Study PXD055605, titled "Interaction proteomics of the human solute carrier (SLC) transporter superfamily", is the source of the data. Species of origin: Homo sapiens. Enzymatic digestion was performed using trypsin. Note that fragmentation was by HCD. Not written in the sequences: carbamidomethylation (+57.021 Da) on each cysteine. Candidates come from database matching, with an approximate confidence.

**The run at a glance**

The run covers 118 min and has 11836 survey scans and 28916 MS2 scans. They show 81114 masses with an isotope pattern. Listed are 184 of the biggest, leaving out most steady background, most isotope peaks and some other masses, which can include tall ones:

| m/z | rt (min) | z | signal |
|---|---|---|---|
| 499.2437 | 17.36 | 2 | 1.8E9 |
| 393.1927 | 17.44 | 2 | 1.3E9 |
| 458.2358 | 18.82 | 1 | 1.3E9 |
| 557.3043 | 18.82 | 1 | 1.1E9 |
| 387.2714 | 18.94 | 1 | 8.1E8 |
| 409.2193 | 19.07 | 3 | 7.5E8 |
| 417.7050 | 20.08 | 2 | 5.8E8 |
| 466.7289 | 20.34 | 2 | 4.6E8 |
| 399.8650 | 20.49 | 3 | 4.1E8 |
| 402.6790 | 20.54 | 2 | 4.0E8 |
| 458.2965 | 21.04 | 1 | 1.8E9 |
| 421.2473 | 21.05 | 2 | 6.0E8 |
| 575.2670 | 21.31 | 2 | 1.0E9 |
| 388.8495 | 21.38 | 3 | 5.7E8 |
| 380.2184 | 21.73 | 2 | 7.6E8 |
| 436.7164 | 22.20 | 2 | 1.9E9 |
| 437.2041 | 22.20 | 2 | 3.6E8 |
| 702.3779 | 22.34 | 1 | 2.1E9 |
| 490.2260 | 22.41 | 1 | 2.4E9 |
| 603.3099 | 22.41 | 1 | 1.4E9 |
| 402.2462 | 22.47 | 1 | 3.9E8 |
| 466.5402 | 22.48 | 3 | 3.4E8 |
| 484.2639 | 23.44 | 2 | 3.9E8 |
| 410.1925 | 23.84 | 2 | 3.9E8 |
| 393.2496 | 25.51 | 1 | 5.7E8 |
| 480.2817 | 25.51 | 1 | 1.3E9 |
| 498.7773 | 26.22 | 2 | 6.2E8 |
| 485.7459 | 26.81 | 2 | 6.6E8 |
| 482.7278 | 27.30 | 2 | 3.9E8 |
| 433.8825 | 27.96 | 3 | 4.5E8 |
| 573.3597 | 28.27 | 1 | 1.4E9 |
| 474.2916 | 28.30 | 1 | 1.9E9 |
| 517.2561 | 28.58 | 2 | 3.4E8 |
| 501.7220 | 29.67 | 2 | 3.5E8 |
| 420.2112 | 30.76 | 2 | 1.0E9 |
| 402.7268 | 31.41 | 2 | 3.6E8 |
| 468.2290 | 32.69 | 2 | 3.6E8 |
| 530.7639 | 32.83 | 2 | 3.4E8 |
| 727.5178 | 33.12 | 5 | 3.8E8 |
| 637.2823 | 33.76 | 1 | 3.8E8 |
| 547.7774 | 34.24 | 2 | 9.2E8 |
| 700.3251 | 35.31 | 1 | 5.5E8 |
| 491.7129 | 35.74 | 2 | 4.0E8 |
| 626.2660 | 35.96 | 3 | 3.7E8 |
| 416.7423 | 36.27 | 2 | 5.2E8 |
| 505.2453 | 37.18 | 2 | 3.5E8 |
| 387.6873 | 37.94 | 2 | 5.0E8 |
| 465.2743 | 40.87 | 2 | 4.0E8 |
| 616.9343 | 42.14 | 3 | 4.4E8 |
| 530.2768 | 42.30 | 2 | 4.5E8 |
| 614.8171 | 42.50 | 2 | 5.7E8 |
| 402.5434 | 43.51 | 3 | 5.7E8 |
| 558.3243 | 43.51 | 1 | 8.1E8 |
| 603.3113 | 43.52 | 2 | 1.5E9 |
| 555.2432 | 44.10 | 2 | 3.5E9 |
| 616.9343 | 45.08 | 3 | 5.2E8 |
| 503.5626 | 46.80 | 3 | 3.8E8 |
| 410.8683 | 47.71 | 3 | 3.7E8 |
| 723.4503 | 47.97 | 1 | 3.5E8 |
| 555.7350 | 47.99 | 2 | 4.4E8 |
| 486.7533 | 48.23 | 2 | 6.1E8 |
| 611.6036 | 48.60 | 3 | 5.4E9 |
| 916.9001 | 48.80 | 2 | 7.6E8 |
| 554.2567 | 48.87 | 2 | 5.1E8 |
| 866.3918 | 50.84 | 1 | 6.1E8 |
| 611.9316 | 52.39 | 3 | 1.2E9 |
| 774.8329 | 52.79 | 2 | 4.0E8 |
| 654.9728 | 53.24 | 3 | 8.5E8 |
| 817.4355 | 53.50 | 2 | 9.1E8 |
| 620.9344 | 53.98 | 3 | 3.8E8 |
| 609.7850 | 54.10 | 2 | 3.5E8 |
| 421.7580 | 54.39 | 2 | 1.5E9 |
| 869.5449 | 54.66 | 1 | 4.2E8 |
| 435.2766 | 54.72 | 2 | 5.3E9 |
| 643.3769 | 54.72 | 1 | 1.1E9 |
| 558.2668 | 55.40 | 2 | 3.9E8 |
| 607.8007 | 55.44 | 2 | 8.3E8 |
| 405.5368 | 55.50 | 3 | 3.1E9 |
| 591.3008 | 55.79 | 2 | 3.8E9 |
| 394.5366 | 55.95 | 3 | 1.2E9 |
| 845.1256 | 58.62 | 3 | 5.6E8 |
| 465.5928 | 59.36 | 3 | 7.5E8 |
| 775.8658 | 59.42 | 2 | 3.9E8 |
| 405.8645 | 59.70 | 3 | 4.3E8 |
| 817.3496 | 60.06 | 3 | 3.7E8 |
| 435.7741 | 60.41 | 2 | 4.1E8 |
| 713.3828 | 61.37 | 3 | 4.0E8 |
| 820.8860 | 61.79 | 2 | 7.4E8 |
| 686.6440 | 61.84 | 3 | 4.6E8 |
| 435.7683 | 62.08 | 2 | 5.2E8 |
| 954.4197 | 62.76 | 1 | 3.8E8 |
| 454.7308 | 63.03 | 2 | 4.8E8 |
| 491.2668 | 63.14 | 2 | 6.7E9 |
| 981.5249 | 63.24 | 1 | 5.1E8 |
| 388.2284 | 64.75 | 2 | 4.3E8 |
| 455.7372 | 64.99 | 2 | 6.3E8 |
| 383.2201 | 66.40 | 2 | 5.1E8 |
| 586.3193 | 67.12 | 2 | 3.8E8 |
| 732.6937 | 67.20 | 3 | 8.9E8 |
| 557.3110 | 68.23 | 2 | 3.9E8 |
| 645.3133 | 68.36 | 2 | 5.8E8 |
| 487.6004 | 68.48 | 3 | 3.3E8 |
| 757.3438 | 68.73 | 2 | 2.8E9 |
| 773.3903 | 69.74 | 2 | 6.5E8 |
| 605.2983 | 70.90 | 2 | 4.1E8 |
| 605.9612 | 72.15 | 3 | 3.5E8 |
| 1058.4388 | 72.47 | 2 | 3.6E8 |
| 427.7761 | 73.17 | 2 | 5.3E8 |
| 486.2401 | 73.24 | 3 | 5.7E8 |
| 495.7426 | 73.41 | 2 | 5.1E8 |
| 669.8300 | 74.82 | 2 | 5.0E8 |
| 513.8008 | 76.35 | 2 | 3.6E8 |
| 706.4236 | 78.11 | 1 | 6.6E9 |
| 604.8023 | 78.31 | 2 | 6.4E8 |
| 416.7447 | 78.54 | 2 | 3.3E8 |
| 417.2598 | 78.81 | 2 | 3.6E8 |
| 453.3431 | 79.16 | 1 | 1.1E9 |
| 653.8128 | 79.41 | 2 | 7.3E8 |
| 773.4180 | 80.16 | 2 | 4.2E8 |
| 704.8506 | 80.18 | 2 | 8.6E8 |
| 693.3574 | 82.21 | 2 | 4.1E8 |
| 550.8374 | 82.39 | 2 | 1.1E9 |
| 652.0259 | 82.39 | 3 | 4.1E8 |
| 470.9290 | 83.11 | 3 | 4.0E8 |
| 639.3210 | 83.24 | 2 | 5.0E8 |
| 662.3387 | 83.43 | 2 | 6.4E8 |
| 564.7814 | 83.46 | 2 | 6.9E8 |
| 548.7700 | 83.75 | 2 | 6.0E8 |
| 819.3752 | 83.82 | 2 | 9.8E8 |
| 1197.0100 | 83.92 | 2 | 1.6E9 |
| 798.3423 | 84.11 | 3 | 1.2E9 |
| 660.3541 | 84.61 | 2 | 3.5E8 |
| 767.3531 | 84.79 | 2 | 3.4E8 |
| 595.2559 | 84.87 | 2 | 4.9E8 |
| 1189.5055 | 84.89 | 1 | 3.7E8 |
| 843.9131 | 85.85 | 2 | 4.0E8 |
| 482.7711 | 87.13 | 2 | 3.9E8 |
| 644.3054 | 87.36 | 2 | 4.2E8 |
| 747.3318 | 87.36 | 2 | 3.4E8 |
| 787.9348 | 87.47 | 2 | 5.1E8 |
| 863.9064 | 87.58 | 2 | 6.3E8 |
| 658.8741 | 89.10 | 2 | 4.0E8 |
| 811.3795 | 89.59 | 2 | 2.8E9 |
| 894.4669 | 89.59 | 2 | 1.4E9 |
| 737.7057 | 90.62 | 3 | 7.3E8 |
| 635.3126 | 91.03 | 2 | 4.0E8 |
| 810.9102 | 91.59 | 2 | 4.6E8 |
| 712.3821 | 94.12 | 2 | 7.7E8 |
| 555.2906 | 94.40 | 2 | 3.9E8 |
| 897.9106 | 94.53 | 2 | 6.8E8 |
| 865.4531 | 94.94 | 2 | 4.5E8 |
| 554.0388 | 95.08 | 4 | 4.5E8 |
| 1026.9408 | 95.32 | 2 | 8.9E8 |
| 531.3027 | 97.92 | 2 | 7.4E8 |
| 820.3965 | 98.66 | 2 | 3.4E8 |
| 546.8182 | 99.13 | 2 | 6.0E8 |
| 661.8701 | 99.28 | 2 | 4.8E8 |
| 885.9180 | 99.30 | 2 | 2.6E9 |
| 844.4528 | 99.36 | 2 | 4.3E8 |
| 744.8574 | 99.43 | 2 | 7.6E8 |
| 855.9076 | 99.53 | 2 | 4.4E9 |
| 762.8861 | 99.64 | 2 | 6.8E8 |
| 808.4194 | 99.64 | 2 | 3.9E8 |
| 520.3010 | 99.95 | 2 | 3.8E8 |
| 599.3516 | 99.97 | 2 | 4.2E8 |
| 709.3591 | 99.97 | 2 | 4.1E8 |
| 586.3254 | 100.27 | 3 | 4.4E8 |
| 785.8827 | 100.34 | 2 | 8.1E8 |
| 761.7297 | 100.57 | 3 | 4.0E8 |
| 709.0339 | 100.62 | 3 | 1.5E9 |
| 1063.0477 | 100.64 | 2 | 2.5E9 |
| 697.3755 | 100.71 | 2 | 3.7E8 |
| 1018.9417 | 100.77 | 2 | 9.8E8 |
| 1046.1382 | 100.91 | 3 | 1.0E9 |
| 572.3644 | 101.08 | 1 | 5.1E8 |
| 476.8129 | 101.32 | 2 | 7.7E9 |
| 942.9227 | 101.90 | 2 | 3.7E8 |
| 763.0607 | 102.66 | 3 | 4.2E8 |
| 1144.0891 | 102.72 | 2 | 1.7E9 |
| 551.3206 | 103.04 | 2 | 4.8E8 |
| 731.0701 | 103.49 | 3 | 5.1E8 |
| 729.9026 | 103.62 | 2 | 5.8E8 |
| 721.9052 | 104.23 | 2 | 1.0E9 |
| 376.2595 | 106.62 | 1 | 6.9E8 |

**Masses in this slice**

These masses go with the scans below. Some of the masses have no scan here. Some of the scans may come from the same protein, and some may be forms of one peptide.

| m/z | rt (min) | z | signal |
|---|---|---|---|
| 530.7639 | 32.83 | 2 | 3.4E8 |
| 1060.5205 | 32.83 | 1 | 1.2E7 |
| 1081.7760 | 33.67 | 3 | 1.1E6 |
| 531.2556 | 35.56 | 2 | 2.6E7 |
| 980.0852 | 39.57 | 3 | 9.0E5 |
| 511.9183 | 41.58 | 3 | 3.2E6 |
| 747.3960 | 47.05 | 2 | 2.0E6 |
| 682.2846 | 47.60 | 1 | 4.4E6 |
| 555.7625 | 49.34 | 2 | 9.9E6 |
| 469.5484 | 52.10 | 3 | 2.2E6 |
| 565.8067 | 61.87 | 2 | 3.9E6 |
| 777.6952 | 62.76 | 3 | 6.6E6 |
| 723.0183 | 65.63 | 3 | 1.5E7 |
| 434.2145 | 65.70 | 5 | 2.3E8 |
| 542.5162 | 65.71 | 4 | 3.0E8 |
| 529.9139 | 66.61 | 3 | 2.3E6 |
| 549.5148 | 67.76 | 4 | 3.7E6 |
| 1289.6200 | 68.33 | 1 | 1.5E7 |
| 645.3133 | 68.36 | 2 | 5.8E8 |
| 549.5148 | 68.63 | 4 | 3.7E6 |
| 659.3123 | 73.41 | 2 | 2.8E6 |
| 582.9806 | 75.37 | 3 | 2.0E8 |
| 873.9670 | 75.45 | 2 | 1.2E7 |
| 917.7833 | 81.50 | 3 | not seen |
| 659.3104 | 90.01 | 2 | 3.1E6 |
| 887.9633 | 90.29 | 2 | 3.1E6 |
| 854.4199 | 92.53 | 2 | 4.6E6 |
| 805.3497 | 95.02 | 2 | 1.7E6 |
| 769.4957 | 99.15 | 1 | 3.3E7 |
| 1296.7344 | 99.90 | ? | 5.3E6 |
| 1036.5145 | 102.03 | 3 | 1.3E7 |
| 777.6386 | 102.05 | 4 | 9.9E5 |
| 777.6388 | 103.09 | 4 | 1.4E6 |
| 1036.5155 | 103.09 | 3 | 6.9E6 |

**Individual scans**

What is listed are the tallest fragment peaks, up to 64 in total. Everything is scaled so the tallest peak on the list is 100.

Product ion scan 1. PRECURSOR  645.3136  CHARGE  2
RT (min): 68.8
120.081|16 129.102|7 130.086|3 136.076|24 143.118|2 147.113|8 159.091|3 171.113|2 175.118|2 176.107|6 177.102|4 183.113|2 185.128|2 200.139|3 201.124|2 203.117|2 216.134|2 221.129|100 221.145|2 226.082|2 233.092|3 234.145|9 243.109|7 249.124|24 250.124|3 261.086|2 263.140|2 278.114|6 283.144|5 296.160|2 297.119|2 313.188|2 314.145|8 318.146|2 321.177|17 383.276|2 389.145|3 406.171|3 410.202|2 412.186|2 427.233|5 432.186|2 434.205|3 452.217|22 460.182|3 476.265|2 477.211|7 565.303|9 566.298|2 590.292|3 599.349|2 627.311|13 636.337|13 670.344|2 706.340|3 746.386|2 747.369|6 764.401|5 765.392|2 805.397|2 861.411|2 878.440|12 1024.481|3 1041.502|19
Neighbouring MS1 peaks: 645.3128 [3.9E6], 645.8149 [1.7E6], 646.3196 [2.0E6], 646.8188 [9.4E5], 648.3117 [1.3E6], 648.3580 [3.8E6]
Peak annotations:
F immonium	120.081
y1-H2O	129.102
y1-NH3	130.086
Y immonium	136.076
y1	147.113
internal-AI	185.128
y2-H2O	216.134
a2	221.129
y2	234.145
internal-NQ	243.109
b2	249.124
internal-YN	278.114
internal-QAI	313.188
internal-NQA	314.145
y3	321.177
internal-YNQ	406.171
b3	412.186
internal-NQAI	427.233
y4-H2O	434.205
y4	452.217
internal-YNQA	477.211
y5	565.303
y6	636.337
y7-H2O	746.386
y7-NH3	747.369
y7	764.401
y8-NH3	861.411
y8	878.440
y9-NH3	1024.481
y9	1041.502
Suggested sequence: TFYNQAIMSSK (99%)
Source protein: Methylcrotonoyl-CoA carboxylase beta chain, mitochondrial (MCCC2, Q9HCC0)

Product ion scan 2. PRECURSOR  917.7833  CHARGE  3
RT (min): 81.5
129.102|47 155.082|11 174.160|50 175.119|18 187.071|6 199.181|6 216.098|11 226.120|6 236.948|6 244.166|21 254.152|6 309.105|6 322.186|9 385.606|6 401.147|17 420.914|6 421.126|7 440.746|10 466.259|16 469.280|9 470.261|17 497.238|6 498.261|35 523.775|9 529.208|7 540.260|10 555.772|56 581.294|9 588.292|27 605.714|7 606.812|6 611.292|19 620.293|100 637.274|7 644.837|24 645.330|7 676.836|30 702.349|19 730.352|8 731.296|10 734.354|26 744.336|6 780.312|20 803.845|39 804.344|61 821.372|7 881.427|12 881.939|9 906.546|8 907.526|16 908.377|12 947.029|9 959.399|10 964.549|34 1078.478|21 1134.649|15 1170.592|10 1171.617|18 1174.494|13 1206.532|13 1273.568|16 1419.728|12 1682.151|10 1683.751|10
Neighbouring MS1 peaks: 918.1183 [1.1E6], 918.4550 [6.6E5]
Peak annotations:
y1-H2O	129.102
y2	244.166
y4	470.261
y5-NH3	581.294
b6	731.296
y8	907.526
b8	959.399
y9	964.549
y11	1134.649
b10	1174.494
b11	1273.568
Suggested sequence: TREDNDLDSQVSQEGLGPVLQPQ[Deamidated]PK (85%)
Source protein: HCLS1-associated protein X-1 (HAX1, O00165)

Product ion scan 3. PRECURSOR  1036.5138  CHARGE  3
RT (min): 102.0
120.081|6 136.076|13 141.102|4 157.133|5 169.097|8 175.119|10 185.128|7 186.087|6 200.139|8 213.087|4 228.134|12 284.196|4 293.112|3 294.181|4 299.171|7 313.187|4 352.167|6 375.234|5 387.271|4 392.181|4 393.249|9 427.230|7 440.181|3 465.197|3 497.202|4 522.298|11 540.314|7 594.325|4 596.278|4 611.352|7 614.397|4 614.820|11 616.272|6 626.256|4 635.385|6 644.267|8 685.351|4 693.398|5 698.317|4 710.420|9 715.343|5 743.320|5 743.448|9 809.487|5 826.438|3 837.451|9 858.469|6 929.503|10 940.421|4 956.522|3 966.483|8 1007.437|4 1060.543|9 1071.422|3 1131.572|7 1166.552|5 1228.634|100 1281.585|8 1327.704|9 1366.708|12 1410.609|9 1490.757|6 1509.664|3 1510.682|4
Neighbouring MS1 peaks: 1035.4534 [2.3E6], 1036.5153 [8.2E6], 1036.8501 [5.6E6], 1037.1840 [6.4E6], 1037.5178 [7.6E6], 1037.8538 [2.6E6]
Peak annotations:
Y immonium	136.076
internal-PA-CO	141.102
internal-IA-CO	157.133
internal-PA	169.097
y1	175.119
internal-IA	185.128
internal-AGG	186.087
a2	200.139
b2	228.134
internal-IAV	284.196
b3	299.171
internal-IAQ	313.187
y3	387.271
b4	427.230
b5-H2O	522.298
b5	540.314
b6-NH3	594.325
b6	611.352
y5	614.397
y11++	614.820
b7-NH3	693.398
b7	710.420
b8	809.487
y7	858.469
y8	929.503
b9	956.522
y9	1060.543
y10	1131.572
y11	1228.634
y12	1327.704
y13	1490.757
Suggested sequence: NIAQIAVVM[Oxidation]GSCTAGGAYVPAMADENIIVR (99%)
Source protein: Methylcrotonoyl-CoA carboxylase beta chain, mitochondrial (MCCC2, Q9HCC0)

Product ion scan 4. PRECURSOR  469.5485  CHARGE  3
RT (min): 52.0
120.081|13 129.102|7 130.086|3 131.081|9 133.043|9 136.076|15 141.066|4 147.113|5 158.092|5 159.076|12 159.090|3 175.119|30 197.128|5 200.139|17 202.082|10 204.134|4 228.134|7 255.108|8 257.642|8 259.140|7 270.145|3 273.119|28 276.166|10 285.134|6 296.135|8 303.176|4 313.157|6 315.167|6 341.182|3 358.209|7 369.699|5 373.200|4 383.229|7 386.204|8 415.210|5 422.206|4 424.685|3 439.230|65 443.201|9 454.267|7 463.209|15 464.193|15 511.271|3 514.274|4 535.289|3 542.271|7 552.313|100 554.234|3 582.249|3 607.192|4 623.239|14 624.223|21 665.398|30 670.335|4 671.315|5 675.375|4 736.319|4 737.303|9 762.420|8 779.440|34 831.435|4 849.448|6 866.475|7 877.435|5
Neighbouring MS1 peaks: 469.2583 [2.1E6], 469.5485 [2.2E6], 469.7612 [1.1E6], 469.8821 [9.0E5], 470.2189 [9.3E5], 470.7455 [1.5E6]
Peak annotations:
F immonium	120.081
a2	131.081
C(cam) immonium	133.043
b2-H2O	141.066
y1-NH3	158.092
b2	159.076
y1	175.119
b3	296.135
y2	303.176
a4	415.210
b4	443.201
y3	463.209
a5	514.274
b5	542.271
y4	623.239
b6	671.315
y5	736.319
Suggested sequence: GTHFVQ[Deamidated]LCCQR (60%); or GTHFVQLCCQ[Deamidated]R (40%)
The doubt is over which residue is modified.
Source protein: Methylcrotonoyl-CoA carboxylase beta chain, mitochondrial (MCCC2, Q9HCC0)

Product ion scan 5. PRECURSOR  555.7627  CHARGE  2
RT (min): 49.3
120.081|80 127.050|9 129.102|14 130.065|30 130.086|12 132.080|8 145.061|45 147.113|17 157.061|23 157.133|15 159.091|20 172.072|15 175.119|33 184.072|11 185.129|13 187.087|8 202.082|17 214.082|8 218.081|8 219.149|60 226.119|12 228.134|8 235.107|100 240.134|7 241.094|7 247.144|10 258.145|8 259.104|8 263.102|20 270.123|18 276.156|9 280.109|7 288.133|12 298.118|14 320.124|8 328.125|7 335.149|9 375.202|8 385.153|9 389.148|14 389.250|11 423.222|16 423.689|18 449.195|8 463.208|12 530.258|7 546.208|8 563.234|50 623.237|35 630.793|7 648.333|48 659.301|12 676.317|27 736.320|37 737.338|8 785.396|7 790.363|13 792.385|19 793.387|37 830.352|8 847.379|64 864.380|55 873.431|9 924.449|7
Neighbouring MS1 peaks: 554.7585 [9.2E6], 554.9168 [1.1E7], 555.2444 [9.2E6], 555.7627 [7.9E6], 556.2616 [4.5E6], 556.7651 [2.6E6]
Peak annotations:
F immonium	120.081
y1	175.119
a2	219.149
b2	247.144
b3	375.202
y3	463.208
y4	623.237
y5	736.320
y6	864.380
Suggested sequence: FVQLCCQR (98%)
Source protein: Methylcrotonoyl-CoA carboxylase beta chain, mitochondrial (MCCC2, Q9HCC0)

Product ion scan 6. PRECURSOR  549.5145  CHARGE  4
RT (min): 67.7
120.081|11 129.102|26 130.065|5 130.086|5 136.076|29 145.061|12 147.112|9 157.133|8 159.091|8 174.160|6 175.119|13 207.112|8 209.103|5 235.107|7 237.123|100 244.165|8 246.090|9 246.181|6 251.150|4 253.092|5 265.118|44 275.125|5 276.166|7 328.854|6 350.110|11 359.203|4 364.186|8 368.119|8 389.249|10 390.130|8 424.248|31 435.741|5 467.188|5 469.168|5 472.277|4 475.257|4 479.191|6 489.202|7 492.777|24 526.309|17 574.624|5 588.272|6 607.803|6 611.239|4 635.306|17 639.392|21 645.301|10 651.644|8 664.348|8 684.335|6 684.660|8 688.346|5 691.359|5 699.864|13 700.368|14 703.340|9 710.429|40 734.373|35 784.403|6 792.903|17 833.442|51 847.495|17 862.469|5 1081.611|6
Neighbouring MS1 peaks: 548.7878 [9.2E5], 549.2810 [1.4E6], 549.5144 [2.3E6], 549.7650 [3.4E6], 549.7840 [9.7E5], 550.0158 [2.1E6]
Peak annotations:
b2	145.061
W immonium	159.091
y1	175.119
y2	276.166
y8+++	328.854
internal-S[Formyl]DH-H2O	350.110
internal-S[Formyl]DH	368.119
y3	389.249
y7++	424.248
internal-VS[Formyl]DH	467.188
y8++	492.777
y4	526.309
y14+++	574.624
y10++	607.803
b6	611.239
y5	639.392
y11++	664.348
y17+++	684.335
y12++	699.864
y12++ iso1	700.368
y18+++	703.340
y6	710.429
y13++	792.903
y7	847.495
Suggested sequence: SGVS[Formyl]DHWALDDHHALHLTR (75%); or [Formyl]-SGVSDHWALDDHHALHLTR (5%)
The doubt is over which residue is modified.
Source protein: Methylcrotonoyl-CoA carboxylase beta chain, mitochondrial (MCCC2, Q9HCC0), if the peptide is right

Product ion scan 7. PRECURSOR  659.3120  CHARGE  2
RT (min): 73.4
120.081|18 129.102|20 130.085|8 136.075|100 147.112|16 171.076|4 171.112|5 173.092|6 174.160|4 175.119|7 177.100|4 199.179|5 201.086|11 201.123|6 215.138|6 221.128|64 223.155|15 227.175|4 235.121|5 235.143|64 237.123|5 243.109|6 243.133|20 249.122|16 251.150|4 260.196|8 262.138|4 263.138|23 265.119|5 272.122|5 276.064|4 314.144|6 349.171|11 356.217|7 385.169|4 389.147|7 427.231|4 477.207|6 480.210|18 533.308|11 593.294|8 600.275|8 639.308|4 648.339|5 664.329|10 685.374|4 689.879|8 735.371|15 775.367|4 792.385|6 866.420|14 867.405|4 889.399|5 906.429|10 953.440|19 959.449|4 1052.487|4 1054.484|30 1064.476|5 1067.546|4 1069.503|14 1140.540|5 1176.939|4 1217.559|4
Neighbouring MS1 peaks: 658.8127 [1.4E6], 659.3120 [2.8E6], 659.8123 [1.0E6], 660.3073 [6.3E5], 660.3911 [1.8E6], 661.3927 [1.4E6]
Relative to scan 1, the neutral mass is about 28.00 Da heavier. Recurring here: scan 1's b2 and y1. Moved by the same mass: that scan's y2 to 262.138, y3 to 349.171, y4 to 480.210, y5 to 593.294, y6 to 664.329.
Peak annotations:
F immonium	120.081
y1-H2O	129.102
y1-NH3	130.085
Y immonium	136.075
y1	147.112
a2	221.128
internal-NQ	243.109
b2	249.122
y2	262.138
internal-NQA	314.144
y3	349.171
internal-NQAI	427.231
internal-YNQA	477.207
y4	480.210
y5	593.294
y10-NH3++	600.275
y6	664.329
y7-NH3	775.367
y7	792.385
y8-NH3	889.399
y8	906.429
y9	1069.503
Suggested sequence: TFYNQAIMSS[Formyl]K (80%); or TFYNQAIMS[Formyl]SK (5%)
The doubt is over which residue is modified.
Source protein: Methylcrotonoyl-CoA carboxylase beta chain, mitochondrial (MCCC2, Q9HCC0)

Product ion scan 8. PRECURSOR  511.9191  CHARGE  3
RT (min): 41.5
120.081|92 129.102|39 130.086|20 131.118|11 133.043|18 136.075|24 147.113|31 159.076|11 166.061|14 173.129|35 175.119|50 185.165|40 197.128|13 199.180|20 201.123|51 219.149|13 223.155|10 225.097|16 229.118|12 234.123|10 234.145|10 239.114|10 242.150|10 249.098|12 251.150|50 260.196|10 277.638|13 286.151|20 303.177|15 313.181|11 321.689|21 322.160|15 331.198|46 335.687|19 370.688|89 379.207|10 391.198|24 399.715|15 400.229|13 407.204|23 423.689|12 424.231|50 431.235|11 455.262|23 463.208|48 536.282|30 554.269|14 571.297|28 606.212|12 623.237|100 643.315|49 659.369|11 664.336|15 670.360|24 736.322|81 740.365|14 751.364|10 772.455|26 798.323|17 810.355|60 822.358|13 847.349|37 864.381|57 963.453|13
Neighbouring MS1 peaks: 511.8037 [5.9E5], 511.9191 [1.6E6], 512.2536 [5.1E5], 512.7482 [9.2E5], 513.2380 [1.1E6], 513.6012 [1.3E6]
Compared with scan 5, the neutral mass is about 423.22 Da heavier. Recurring here: that scan's y1, y3, y4, y5 and y6. Shifted by that mass: that scan's b2 to 670.360 (b6 here).
Peak annotations:
F immonium	120.081
C(cam) immonium	133.043
internal-GT	159.076
y1	175.119
internal-TH	239.114
internal-QL	242.150
b5-NH3++	277.638
b5++	286.151
y2	303.177
b6++	335.687
b7-NH3++	391.198
b7++	399.715
b4-NH3	407.204
b4	424.231
y3	463.208
b5-NH3	554.269
b5	571.297
y4-NH3	606.212
y4	623.237
b6	670.360
y5	736.322
y6-NH3	847.349
y6	864.381
y7	963.453
Suggested sequence: KGTHFVQLCCQR (99%)
Source protein: Methylcrotonoyl-CoA carboxylase beta chain, mitochondrial (MCCC2, Q9HCC0)

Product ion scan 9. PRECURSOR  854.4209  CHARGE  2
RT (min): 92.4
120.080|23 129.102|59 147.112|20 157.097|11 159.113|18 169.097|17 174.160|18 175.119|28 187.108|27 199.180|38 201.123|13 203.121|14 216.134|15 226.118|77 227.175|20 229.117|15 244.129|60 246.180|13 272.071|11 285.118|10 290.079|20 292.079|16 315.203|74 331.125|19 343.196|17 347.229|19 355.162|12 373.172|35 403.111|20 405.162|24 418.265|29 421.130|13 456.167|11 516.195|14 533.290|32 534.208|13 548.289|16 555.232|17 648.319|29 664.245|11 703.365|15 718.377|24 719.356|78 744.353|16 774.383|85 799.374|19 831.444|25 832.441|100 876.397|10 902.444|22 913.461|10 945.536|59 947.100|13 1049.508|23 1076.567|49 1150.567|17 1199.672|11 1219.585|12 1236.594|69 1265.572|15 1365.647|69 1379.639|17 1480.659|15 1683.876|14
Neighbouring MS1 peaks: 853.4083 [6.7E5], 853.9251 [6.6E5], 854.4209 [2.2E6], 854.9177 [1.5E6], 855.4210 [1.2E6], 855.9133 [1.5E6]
Peak annotations:
y1-H2O	129.102
y1	147.112
internal-GV	157.097
a2	159.113
b2-H2O	169.097
b2	187.108
internal-II-CO	199.180
internal-TV	201.123
a3	216.134
b3-H2O	226.118
internal-II	227.175
internal-VE	229.117
b3	244.129
y2	246.180
internal-EC-H2O	272.071
internal-EC	290.079
internal-CM	292.079
a4	315.203
b4	343.196
y3	347.229
internal-SGVE	373.172
internal-CMI	405.162
y4	418.265
y5	533.290
internal-ECMI	534.208
y6	648.319
y7	719.356
y8	832.441
b8	876.397
y10	1076.567
y11	1236.594
y12	1365.647
Suggested sequence: VSGVECMIIAN[Deamidated]DATVK (99%)
Source protein: Methylcrotonoyl-CoA carboxylase beta chain, mitochondrial (MCCC2, Q9HCC0)

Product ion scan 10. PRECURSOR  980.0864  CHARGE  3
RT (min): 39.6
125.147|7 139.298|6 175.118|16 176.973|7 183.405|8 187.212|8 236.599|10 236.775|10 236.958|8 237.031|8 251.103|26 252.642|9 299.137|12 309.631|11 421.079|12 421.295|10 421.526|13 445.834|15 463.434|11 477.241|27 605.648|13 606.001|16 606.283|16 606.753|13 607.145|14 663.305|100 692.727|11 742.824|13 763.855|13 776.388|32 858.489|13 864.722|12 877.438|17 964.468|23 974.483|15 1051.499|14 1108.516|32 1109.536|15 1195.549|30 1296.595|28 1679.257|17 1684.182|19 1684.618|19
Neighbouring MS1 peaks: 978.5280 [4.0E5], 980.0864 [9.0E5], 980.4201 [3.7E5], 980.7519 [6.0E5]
Peak annotations:
y1	175.118
a2	251.103
internal-PSN	299.137
y4	477.241
y5	606.283
y6	663.305
y7	776.388
y8	877.438
y9	964.468
y10	1051.499
y11	1108.516
y12	1195.549
y13	1296.595
Suggested sequence: DYPSNTTSSTSNSGNETSGSSTIGETSNR (90%)
Source protein: a variant or close relative of Probable RNA-binding protein 23 (RBM23, Q86U06)

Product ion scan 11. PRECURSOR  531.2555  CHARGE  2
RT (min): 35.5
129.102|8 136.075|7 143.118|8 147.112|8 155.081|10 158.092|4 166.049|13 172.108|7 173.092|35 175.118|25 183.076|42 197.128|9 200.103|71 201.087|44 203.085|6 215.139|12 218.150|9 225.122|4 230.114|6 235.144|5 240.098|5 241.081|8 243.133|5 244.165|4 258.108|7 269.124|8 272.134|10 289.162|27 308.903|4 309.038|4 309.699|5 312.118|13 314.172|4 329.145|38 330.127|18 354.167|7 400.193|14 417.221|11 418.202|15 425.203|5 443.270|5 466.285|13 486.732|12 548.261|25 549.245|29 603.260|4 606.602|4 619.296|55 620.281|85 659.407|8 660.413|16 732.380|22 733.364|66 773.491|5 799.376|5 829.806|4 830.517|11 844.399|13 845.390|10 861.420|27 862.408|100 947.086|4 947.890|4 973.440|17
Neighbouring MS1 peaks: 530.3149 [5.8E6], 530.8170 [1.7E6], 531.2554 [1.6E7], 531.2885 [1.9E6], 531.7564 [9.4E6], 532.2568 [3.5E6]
Peak annotations:
y1-NH3	158.092
a2	172.108
y1	175.118
b2-NH3	183.076
b2	200.103
internal-AM	203.085
internal-EI-CO	215.139
internal-EI-H2O	225.122
internal-QE-CO	230.114
internal-QE-H2O	240.098
internal-EI	243.133
internal-QE	258.108
y2-NH3	272.134
y2	289.162
b3-NH3	312.118
internal-EIA	314.172
b3	329.145
y3-H2O	400.193
y3	418.202
b4-NH3	425.203
y8-H2O++	486.732
y4	549.245
y5-NH3	603.260
y5	620.281
y6	733.364
y7-H2O	844.399
y7	862.408
y8-NH3	973.440
Suggested sequence: AQEIAMQ[Deamidated]NR (90%)
Source protein: Methylcrotonoyl-CoA carboxylase beta chain, mitochondrial (MCCC2, Q9HCC0)

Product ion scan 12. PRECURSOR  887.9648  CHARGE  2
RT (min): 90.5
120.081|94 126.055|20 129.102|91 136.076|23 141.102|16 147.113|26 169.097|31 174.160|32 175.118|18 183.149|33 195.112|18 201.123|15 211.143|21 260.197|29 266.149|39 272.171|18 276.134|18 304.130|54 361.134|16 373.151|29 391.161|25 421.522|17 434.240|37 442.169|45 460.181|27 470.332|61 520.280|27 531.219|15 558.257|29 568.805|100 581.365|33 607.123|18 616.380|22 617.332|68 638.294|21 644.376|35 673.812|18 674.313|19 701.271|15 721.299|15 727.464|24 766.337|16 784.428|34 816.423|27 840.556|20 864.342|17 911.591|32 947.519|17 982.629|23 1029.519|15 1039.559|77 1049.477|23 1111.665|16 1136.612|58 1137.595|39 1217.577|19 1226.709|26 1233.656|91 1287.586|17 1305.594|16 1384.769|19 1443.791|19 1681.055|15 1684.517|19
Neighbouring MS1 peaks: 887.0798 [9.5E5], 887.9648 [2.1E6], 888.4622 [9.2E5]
Peak annotations:
F immonium	120.081
y1-H2O	129.102
y1	147.113
y2	260.197
a2	276.134
b2	304.130
internal-SSAD	361.134
b3-H2O	373.151
b3	391.161
b4-H2O	460.181
y4	470.332
b5-H2O	531.219
y5-H2O	581.365
y6	727.464
y7	840.556
b8	864.342
y8	911.591
y9	982.629
y10	1111.665
y11	1226.709
b12-H2O	1287.586
b12	1305.594
y13	1384.769
Suggested sequence: [Formyl]-QFSSADEAALKEPIIK (85%)
Source protein: Methylcrotonoyl-CoA carboxylase beta chain, mitochondrial (MCCC2, Q9HCC0)

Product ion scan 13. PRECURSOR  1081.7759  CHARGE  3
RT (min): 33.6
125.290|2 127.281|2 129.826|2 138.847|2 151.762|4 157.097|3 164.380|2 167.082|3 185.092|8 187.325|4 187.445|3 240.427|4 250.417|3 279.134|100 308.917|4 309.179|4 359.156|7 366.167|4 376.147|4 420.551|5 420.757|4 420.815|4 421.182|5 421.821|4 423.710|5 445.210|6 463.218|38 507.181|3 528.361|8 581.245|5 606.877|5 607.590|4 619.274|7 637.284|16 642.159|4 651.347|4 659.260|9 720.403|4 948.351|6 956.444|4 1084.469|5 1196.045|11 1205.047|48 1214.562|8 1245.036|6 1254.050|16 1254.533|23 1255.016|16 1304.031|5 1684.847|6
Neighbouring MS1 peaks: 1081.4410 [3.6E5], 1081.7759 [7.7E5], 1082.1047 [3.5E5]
Peak annotations: none
Suggested sequence: no confident match

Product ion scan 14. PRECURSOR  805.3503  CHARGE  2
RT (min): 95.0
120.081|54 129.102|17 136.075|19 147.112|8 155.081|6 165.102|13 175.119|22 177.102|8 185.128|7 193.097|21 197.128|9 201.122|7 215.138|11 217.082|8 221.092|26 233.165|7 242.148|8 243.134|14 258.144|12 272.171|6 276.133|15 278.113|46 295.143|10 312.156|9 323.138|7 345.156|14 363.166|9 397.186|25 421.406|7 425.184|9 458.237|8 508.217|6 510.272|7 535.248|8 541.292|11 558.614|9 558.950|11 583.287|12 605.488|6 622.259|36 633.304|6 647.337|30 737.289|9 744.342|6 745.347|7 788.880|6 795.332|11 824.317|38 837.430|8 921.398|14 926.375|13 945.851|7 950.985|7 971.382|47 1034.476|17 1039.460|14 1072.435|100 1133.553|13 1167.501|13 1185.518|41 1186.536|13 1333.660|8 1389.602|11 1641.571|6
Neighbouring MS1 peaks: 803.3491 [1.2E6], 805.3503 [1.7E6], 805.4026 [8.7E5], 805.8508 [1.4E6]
Peak annotations:
F immonium	120.081
Y immonium	136.075
y1	175.119
a2	193.097
internal-IT-H2O	197.128
internal-IT	215.138
internal-SE	217.082
b2	221.092
b3	278.113
a4	397.186
b4	425.184
y5	622.259
y6	737.289
y7	824.317
y8	971.382
y9	1072.435
y10-H2O	1167.501
y10	1185.518
y12	1389.602
Suggested sequence: GYGFITFSDSECAR (99%)
Source protein: Probable RNA-binding protein 23 (RBM23, Q86U06)

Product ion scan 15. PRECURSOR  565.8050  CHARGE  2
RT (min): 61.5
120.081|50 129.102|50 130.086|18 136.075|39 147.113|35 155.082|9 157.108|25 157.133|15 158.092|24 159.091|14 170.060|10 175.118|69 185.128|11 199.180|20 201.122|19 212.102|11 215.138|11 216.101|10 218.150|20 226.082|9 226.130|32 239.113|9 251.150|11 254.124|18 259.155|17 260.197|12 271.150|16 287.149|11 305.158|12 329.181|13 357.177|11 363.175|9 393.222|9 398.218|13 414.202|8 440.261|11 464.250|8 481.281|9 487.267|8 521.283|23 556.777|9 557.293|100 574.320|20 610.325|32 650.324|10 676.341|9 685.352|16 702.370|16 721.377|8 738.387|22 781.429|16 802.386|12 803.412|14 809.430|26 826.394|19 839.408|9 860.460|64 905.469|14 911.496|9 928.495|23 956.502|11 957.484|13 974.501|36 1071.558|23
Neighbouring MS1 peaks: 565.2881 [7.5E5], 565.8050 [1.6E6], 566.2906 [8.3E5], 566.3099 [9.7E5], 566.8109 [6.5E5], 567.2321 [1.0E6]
Peak annotations:
F immonium	120.081
y1-H2O	157.108
y1-NH3	158.092
y1	175.118
internal-NP	212.102
b2-NH3	254.124
b2	271.150
y2-NH3	305.158
y3	393.222
b4	481.281
y4	521.283
prec-NH3++	557.293
b5	610.325
y5	650.324
b6	738.387
a7	781.429
b7	809.430
y7	860.460
a8	928.495
b8	956.502
y8-NH3	957.484
y8	974.501
Suggested sequence: RNPLEQAFR (99%)
Source protein: Fatty acyl-CoA reductase 1 (FAR1, Q8WVX9)

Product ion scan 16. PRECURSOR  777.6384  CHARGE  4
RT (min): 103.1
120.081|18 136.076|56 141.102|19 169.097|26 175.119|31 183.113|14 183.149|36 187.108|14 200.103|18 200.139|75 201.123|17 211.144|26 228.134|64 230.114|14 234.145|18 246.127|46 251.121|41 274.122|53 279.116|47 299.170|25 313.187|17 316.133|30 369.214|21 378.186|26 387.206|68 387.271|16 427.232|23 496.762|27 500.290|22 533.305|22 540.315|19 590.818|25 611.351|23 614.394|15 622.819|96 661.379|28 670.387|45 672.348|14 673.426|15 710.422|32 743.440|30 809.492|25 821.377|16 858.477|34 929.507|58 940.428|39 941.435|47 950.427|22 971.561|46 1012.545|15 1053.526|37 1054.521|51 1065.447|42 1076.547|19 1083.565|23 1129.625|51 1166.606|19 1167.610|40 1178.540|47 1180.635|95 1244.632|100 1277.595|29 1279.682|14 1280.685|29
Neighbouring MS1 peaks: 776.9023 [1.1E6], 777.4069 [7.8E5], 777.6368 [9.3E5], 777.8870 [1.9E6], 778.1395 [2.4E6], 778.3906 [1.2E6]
Same neutral mass as scan 3, at another charge. A modification may sit on another residue here, which would move the fragments between the two sites. The peaks in common include that scan's b6, b7, b8, y1, y3, y5, y7 and y8.
Peak annotations:
Y immonium	136.076
y1	175.119
a2	200.139
b2	228.134
internal-TAG	230.114
b3	299.170
internal-IAQ	313.187
internal-PAM[Oxidation]	316.133
internal-VVMG	387.206
y3	387.271
b4	427.232
b5	540.315
y11-CH4SO++	590.818
b6	611.351
y5	614.394
y11++	622.819
y12++	672.348
b7	710.422
y6	743.440
b8	809.492
y7	858.477
y8	929.507
y9-CH4SO	1012.545
y9	1076.547
y11-CH4SO	1180.635
b12	1244.632
Suggested sequence: NIAQIAVVMGSCTAGGAYVPAM[Oxidation]ADENIIVR (99%)
Source protein: Methylcrotonoyl-CoA carboxylase beta chain, mitochondrial (MCCC2, Q9HCC0)
Another precursor seems to contribute: MFVLDEADEMLSR, charge 2, m/z 778.36; its peaks: b2 279.116, b3 378.186, y7 821.377, y8 950.427, y9 1065.447, y10 1178.540

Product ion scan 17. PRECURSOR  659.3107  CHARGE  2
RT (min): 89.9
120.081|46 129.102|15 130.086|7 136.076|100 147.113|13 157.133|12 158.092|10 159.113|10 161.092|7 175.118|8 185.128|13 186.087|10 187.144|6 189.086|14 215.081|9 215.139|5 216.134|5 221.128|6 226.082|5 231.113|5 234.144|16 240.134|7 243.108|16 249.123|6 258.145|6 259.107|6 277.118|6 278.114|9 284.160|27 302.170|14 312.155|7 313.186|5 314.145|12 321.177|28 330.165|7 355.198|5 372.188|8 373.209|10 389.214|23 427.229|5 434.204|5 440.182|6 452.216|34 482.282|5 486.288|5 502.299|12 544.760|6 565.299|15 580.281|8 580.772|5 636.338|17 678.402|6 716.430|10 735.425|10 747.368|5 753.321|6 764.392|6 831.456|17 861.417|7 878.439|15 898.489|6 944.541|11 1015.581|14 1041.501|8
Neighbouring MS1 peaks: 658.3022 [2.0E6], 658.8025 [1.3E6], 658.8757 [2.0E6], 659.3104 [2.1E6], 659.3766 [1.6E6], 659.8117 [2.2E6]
Against scan 1, this peptide measures about 27.99 Da heavier. The peaks in common include scan 1's y2, y3, y4, y5, y6, y7, y8 and y9. Moved by the same mass: scan 1's b2 to 277.118, b3 to 440.182.
Peak annotations:
F immonium	120.081
y1-H2O	129.102
y1-NH3	130.086
Y immonium	136.076
y1	147.113
internal-AI-CO	157.133
internal-AI	185.128
y2-H2O	216.134
y2	234.144
internal-NQ	243.108
a2	249.123
b2-H2O	259.107
b2	277.118
internal-YN	278.114
internal-QAI	313.186
internal-NQA	314.145
y3	321.177
internal-NQAI	427.229
y4-H2O	434.204
b3	440.182
y4	452.216
y5	565.299
y6	636.338
y7-NH3	747.368
b6	753.321
y7	764.392
y8-NH3	861.417
y8	878.439
y9	1041.501
Suggested sequence: [Formyl]-TFYNQAIMSSK (60%); or T[Formyl]FYNQAIMSSK (25%)
The doubt is over which residue is modified.
Source protein: Methylcrotonoyl-CoA carboxylase beta chain, mitochondrial (MCCC2, Q9HCC0)

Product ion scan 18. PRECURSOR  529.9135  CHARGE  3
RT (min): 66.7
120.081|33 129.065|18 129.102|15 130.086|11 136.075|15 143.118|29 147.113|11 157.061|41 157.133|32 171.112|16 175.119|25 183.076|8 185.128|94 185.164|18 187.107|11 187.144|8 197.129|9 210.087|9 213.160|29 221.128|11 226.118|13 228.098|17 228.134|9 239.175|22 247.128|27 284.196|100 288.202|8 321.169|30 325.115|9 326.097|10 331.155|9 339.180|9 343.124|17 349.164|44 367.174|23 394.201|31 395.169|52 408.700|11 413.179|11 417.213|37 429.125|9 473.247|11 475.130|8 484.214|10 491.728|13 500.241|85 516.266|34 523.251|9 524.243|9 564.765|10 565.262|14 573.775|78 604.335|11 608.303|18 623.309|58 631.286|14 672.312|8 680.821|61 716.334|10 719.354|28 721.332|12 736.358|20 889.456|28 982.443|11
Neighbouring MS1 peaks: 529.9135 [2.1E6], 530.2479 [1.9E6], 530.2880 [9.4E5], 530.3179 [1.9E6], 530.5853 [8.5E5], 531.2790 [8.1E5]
Peak annotations:
F immonium	120.081
a1	129.065
b1	157.061
y1	175.119
b2-H2O	210.087
b2	228.098
b3-H2O	325.115
b3-NH3	326.097
b3	343.124
y6++	394.201
internal-PDRD	484.214
y8-NH3++	491.728
y8++	500.241
y4	516.266
prec-NH3+++	524.243
y9-H2O++	564.765
y9-NH3++	565.262
y9++	573.775
y10++	623.309
y11-NH3++	672.312
y11++	680.821
y12++	716.334
y8-NH3	982.443
Suggested sequence: [Formyl]-QADVFPDRDHFGR (80%)
Source protein: Methylcrotonoyl-CoA carboxylase beta chain, mitochondrial (MCCC2, Q9HCC0), if the peptide is right

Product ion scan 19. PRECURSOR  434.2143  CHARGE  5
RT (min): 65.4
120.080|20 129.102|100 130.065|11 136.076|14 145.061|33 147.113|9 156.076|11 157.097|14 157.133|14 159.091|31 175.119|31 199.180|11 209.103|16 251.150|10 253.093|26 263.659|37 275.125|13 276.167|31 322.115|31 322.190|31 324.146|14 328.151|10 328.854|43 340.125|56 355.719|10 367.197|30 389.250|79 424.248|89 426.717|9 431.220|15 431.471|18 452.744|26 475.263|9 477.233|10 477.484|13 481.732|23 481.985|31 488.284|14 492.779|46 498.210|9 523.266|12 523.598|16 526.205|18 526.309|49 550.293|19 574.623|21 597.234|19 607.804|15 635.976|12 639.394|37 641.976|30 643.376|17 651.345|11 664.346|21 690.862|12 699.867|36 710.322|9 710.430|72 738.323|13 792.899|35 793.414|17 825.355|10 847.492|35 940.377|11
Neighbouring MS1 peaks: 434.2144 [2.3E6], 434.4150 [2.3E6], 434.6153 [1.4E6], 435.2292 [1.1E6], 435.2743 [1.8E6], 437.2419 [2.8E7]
Peak annotations:
internal-GV-CO	129.102
b2	145.061
internal-GV	157.097
W immonium	159.091
y1	175.119
internal-HA	209.103
internal-LH	251.150
internal-DH	253.093
y4++	263.659
internal-HH	275.125
y2	276.167
internal-SDH-H2O	322.115
internal-HAL	322.190
internal-HW	324.146
y8+++	328.854
internal-SDH	340.125
y6++	355.719
y9+++	367.197
y3	389.250
y7++	424.248
y8++	492.779
internal-SDHW	526.205
y4	526.309
y9++	550.293
y14+++	574.623
y10++	607.804
y5	639.394
y16+++	641.976
y11++	664.346
y12-H2O++	690.862
y12++	699.867
y6	710.430
y13++	792.899
y7	847.492
Suggested sequence: SGVSDHWALDDHHALHLTR (99%)
Source protein: Methylcrotonoyl-CoA carboxylase beta chain, mitochondrial (MCCC2, Q9HCC0)

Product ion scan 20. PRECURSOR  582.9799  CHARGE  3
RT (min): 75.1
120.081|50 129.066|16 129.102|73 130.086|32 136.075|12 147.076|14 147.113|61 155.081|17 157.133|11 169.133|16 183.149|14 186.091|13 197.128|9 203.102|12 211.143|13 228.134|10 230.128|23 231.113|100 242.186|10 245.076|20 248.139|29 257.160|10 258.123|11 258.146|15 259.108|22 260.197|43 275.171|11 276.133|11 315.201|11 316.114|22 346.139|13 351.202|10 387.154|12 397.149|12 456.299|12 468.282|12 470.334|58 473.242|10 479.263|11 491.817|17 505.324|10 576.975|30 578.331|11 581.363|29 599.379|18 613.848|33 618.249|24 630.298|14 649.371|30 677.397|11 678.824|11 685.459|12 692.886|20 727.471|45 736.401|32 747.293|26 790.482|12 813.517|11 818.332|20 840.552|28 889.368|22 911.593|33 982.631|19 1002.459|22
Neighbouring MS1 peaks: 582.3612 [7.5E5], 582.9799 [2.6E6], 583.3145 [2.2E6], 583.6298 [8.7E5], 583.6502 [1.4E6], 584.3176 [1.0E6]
Against scan 12, this peptide measures about 28.00 Da lighter. The peaks in common include scan 12's y1, y2, y4, y6, y7, y8 and y9. Shifted by that mass: that scan's b2 to 276.133.
Peak annotations:
F immonium	120.081
y1-H2O	129.102
y1-NH3	130.086
y1	147.113
internal-PI-CO	183.149
internal-PI	211.143
y2-H2O	242.186
internal-DE	245.076
a2	248.139
b2-H2O	258.123
internal-KE	258.146
b2-NH3	259.108
y2	260.197
b2	276.133
internal-ADE	316.114
b3-NH3	346.139
y8++	456.299
internal-LKEP	468.282
y4	470.334
y9++	491.817
prec-H2O+++	576.975
y5-H2O	581.363
y5	599.379
y11++	613.848
b6-H2O	618.249
b12-H2O++	630.298
y12++	649.371
b13-H2O++	678.824
y13++	692.886
y6	727.471
y14++	736.401
b7-H2O	747.293
b8-H2O	818.332
y7	840.552
b9-H2O	889.368
y8	911.593
y9	982.631
b10-H2O	1002.459
Suggested sequence: QFSSADEAALKEPIIK (99%)
Source protein: Methylcrotonoyl-CoA carboxylase beta chain, mitochondrial (MCCC2, Q9HCC0)

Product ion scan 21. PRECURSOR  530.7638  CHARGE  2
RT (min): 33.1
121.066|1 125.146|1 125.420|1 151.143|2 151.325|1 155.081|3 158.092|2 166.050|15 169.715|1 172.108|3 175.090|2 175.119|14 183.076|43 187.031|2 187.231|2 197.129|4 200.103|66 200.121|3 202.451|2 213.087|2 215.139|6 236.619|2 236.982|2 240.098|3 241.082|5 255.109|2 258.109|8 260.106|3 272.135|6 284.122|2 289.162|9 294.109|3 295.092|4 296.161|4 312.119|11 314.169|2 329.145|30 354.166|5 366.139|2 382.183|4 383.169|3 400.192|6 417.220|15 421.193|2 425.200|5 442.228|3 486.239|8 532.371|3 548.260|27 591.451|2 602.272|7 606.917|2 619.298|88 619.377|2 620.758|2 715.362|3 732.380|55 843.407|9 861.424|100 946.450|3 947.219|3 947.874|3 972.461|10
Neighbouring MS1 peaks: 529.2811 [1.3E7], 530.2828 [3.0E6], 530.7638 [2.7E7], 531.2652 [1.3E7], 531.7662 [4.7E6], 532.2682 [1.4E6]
Relative to scan 11, the neutral mass is about 0.98 Da lighter. The peaks in common include scan 11's b2, b3, y1 and y2. Moved by the same mass: that scan's y3 to 417.220, y4 to 548.260, y5 to 619.298, y6 to 732.380, y7 to 861.424.
Peak annotations:
y1-NH3	158.092
a2	172.108
y1	175.119
b2-NH3	183.076
b2	200.103
internal-QE-H2O	240.098
internal-QE	258.109
internal-MQ	260.106
y2-NH3	272.135
y2	289.162
internal-EIA-H2O	296.161
b3-NH3	312.119
internal-EIA	314.169
b3	329.145
y3-NH3	400.192
y3	417.220
b4-NH3	425.200
b4	442.228
y8-H2O++	486.239
y4	548.260
y5-NH3	602.272
y5	619.298
y6-NH3	715.362
y6	732.380
y7-H2O	843.407
y7	861.424
y8-NH3	972.461
Suggested sequence: AQEIAMQNR (99%)
Source protein: Methylcrotonoyl-CoA carboxylase beta chain, mitochondrial (MCCC2, Q9HCC0)

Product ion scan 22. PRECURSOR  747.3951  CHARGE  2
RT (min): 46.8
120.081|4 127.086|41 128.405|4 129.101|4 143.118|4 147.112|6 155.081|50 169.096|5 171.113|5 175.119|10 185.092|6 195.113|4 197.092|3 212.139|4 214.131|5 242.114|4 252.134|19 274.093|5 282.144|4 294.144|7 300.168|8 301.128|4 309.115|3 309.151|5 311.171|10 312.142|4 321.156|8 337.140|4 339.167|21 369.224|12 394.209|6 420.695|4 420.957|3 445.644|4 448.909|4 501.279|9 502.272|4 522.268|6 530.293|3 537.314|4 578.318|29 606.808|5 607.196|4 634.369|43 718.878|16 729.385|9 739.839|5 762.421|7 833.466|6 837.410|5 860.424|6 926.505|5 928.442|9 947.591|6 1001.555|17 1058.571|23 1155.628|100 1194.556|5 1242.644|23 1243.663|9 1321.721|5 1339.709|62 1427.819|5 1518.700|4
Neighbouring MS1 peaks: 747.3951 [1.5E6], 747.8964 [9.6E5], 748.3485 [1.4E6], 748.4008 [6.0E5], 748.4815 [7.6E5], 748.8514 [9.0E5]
Peak annotations:
a2	127.086
b2	155.081
internal-PA	169.096
y1	175.119
internal-PS	185.092
internal-PP	195.113
internal-SPG	242.114
b3	252.134
internal-PPS	282.144
a4	311.171
b4-H2O	321.156
b4	339.167
y3	369.224
internal-AQPP	394.209
y10++	501.279
internal-PGPAAQ	522.268
y5	537.314
y12++	578.318
y6	634.369
y15++	718.878
y7	762.421
y8	833.466
b10	860.424
y10	1001.555
y11	1058.571
y12	1155.628
y13	1242.644
y14	1339.709
Suggested sequence: GPPSPGPAAQPPAPPR (99%)
Source protein: Selenoprotein N (SELENON, Q9NZV5)

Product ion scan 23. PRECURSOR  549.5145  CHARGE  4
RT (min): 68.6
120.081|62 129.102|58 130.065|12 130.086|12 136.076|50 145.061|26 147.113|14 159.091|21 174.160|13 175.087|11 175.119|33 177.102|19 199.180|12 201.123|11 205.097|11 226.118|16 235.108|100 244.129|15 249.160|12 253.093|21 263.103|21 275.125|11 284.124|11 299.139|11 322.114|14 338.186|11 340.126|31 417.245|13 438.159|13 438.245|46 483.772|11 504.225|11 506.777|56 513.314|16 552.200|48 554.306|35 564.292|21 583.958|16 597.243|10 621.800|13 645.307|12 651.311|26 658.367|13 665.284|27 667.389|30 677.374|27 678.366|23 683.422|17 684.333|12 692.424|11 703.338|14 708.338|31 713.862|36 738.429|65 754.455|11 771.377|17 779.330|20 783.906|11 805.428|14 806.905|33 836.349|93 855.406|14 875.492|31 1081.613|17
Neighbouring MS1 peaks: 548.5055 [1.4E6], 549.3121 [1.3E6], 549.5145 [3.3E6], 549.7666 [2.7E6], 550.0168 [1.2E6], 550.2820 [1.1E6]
Relative to scan 19, this peptide measures about 27.99 Da heavier. Recurring here: scan 19's b2 and y1. Moved by the same mass: that scan's y3 to 417.245, y4 to 554.306, y5 to 667.389, y6 to 738.429, y7 to 875.492.
Peak annotations:
b2	145.061
W immonium	159.091
y1	175.119
b3-H2O	226.118
b3	244.129
internal-SDH-H2O	322.114
y8+++	338.186
internal-SDH	340.126
y3	417.245
y7++	438.245
y8++	506.777
y4	554.306
y9++	564.292
y14+++	583.958
y10++	621.800
y16+++	651.311
y5	667.389
y17+++	684.333
y18+++	703.338
y12++	713.862
y6	738.429
y13++	806.905
y7	875.492
Suggested sequence: SGVSDHWALDDHHALHLT[Formyl]R (90%)
Source protein: Methylcrotonoyl-CoA carboxylase beta chain, mitochondrial (MCCC2, Q9HCC0)

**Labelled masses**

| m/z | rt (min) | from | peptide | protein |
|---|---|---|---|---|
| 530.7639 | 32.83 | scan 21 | AQEIAMQNR | MCCC2 |
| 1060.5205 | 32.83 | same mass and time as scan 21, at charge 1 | AQEIAMQNR | MCCC2 |
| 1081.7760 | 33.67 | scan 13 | unknown | - |
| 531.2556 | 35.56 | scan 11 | AQEIAMQ[Deamidated]NR | MCCC2 |
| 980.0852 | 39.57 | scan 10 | DYPSNTTSSTSNSGNETSGSSTIGETSNR | a variant or close relative of RBM23 |
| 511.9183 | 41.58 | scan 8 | KGTHFVQLCCQR | MCCC2 |
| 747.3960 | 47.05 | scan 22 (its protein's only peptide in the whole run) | GPPSPGPAAQPPAPPR | SELENON (rests on one peptide) |
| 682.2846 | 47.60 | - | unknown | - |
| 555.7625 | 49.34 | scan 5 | FVQLCCQR | MCCC2 |
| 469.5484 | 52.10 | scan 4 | GTHFVQ[Deamidated]LCCQR (site uncertain) | MCCC2 |
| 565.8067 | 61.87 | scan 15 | RNPLEQAFR | FAR1 |
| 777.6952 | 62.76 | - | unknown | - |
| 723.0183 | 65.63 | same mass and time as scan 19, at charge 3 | SGVSDHWALDDHHALHLTR | MCCC2 |
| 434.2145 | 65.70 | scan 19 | SGVSDHWALDDHHALHLTR | MCCC2 |
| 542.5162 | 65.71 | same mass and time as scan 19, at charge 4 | SGVSDHWALDDHHALHLTR | MCCC2 |
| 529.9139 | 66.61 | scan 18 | [Formyl]-QADVFPDRDHFGR (uncertain) | MCCC2, if the peptide is right |
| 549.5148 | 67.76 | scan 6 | SGVS[Formyl]DHWALDDHHALHLTR (uncertain) | MCCC2, if the peptide is right |
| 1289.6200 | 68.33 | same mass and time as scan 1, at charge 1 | TFYNQAIMSSK | MCCC2 |
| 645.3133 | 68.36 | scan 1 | TFYNQAIMSSK | MCCC2 |
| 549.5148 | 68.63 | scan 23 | SGVSDHWALDDHHALHLT[Formyl]R | MCCC2 |
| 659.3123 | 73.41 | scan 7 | TFYNQAIMSS[Formyl]K (site uncertain) | MCCC2 |
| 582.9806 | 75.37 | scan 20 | QFSSADEAALKEPIIK | MCCC2 |
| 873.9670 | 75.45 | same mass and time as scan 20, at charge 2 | QFSSADEAALKEPIIK | MCCC2 |
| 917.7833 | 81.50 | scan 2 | TREDNDLDSQVSQEGLGPVLQPQ[Deamidated]PK | HAX1 |
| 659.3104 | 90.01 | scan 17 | [Formyl]-TFYNQAIMSSK (site uncertain) | MCCC2 |
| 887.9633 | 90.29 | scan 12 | [Formyl]-QFSSADEAALKEPIIK | MCCC2 |
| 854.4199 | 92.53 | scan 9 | VSGVECMIIAN[Deamidated]DATVK | MCCC2 |
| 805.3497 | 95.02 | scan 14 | GYGFITFSDSECAR | RBM23 |
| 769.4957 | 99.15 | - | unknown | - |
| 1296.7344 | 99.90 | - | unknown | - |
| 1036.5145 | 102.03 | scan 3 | NIAQIAVVM[Oxidation]GSCTAGGAYVPAMADENIIVR | MCCC2 |
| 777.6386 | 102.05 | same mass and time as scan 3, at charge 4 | NIAQIAVVM[Oxidation]GSCTAGGAYVPAMADENIIVR | MCCC2 |
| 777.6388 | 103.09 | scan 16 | NIAQIAVVMGSCTAGGAYVPAM[Oxidation]ADENIIVR | MCCC2 |
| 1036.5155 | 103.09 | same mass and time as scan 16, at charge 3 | NIAQIAVVMGSCTAGGAYVPAM[Oxidation]ADENIIVR | MCCC2 |

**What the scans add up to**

- Scans 1, 3, 4, 5, 7, 8, 9, 11, 12, 16, 17, 19, 20, 21 and 23: 9 peptides of Methylcrotonoyl-CoA carboxylase beta chain, mitochondrial (MCCC2, Q9HCC0). These scans cover residues 126-141, 156-164, 194-234, 270-288, 383-394 and 496-511 of its 563 residues. Scans 6 and 18 may belong here too.
- Scans 10 and 14: 2 peptides of Probable RNA-binding protein 23 (RBM23, Q86U06) or of its close relatives.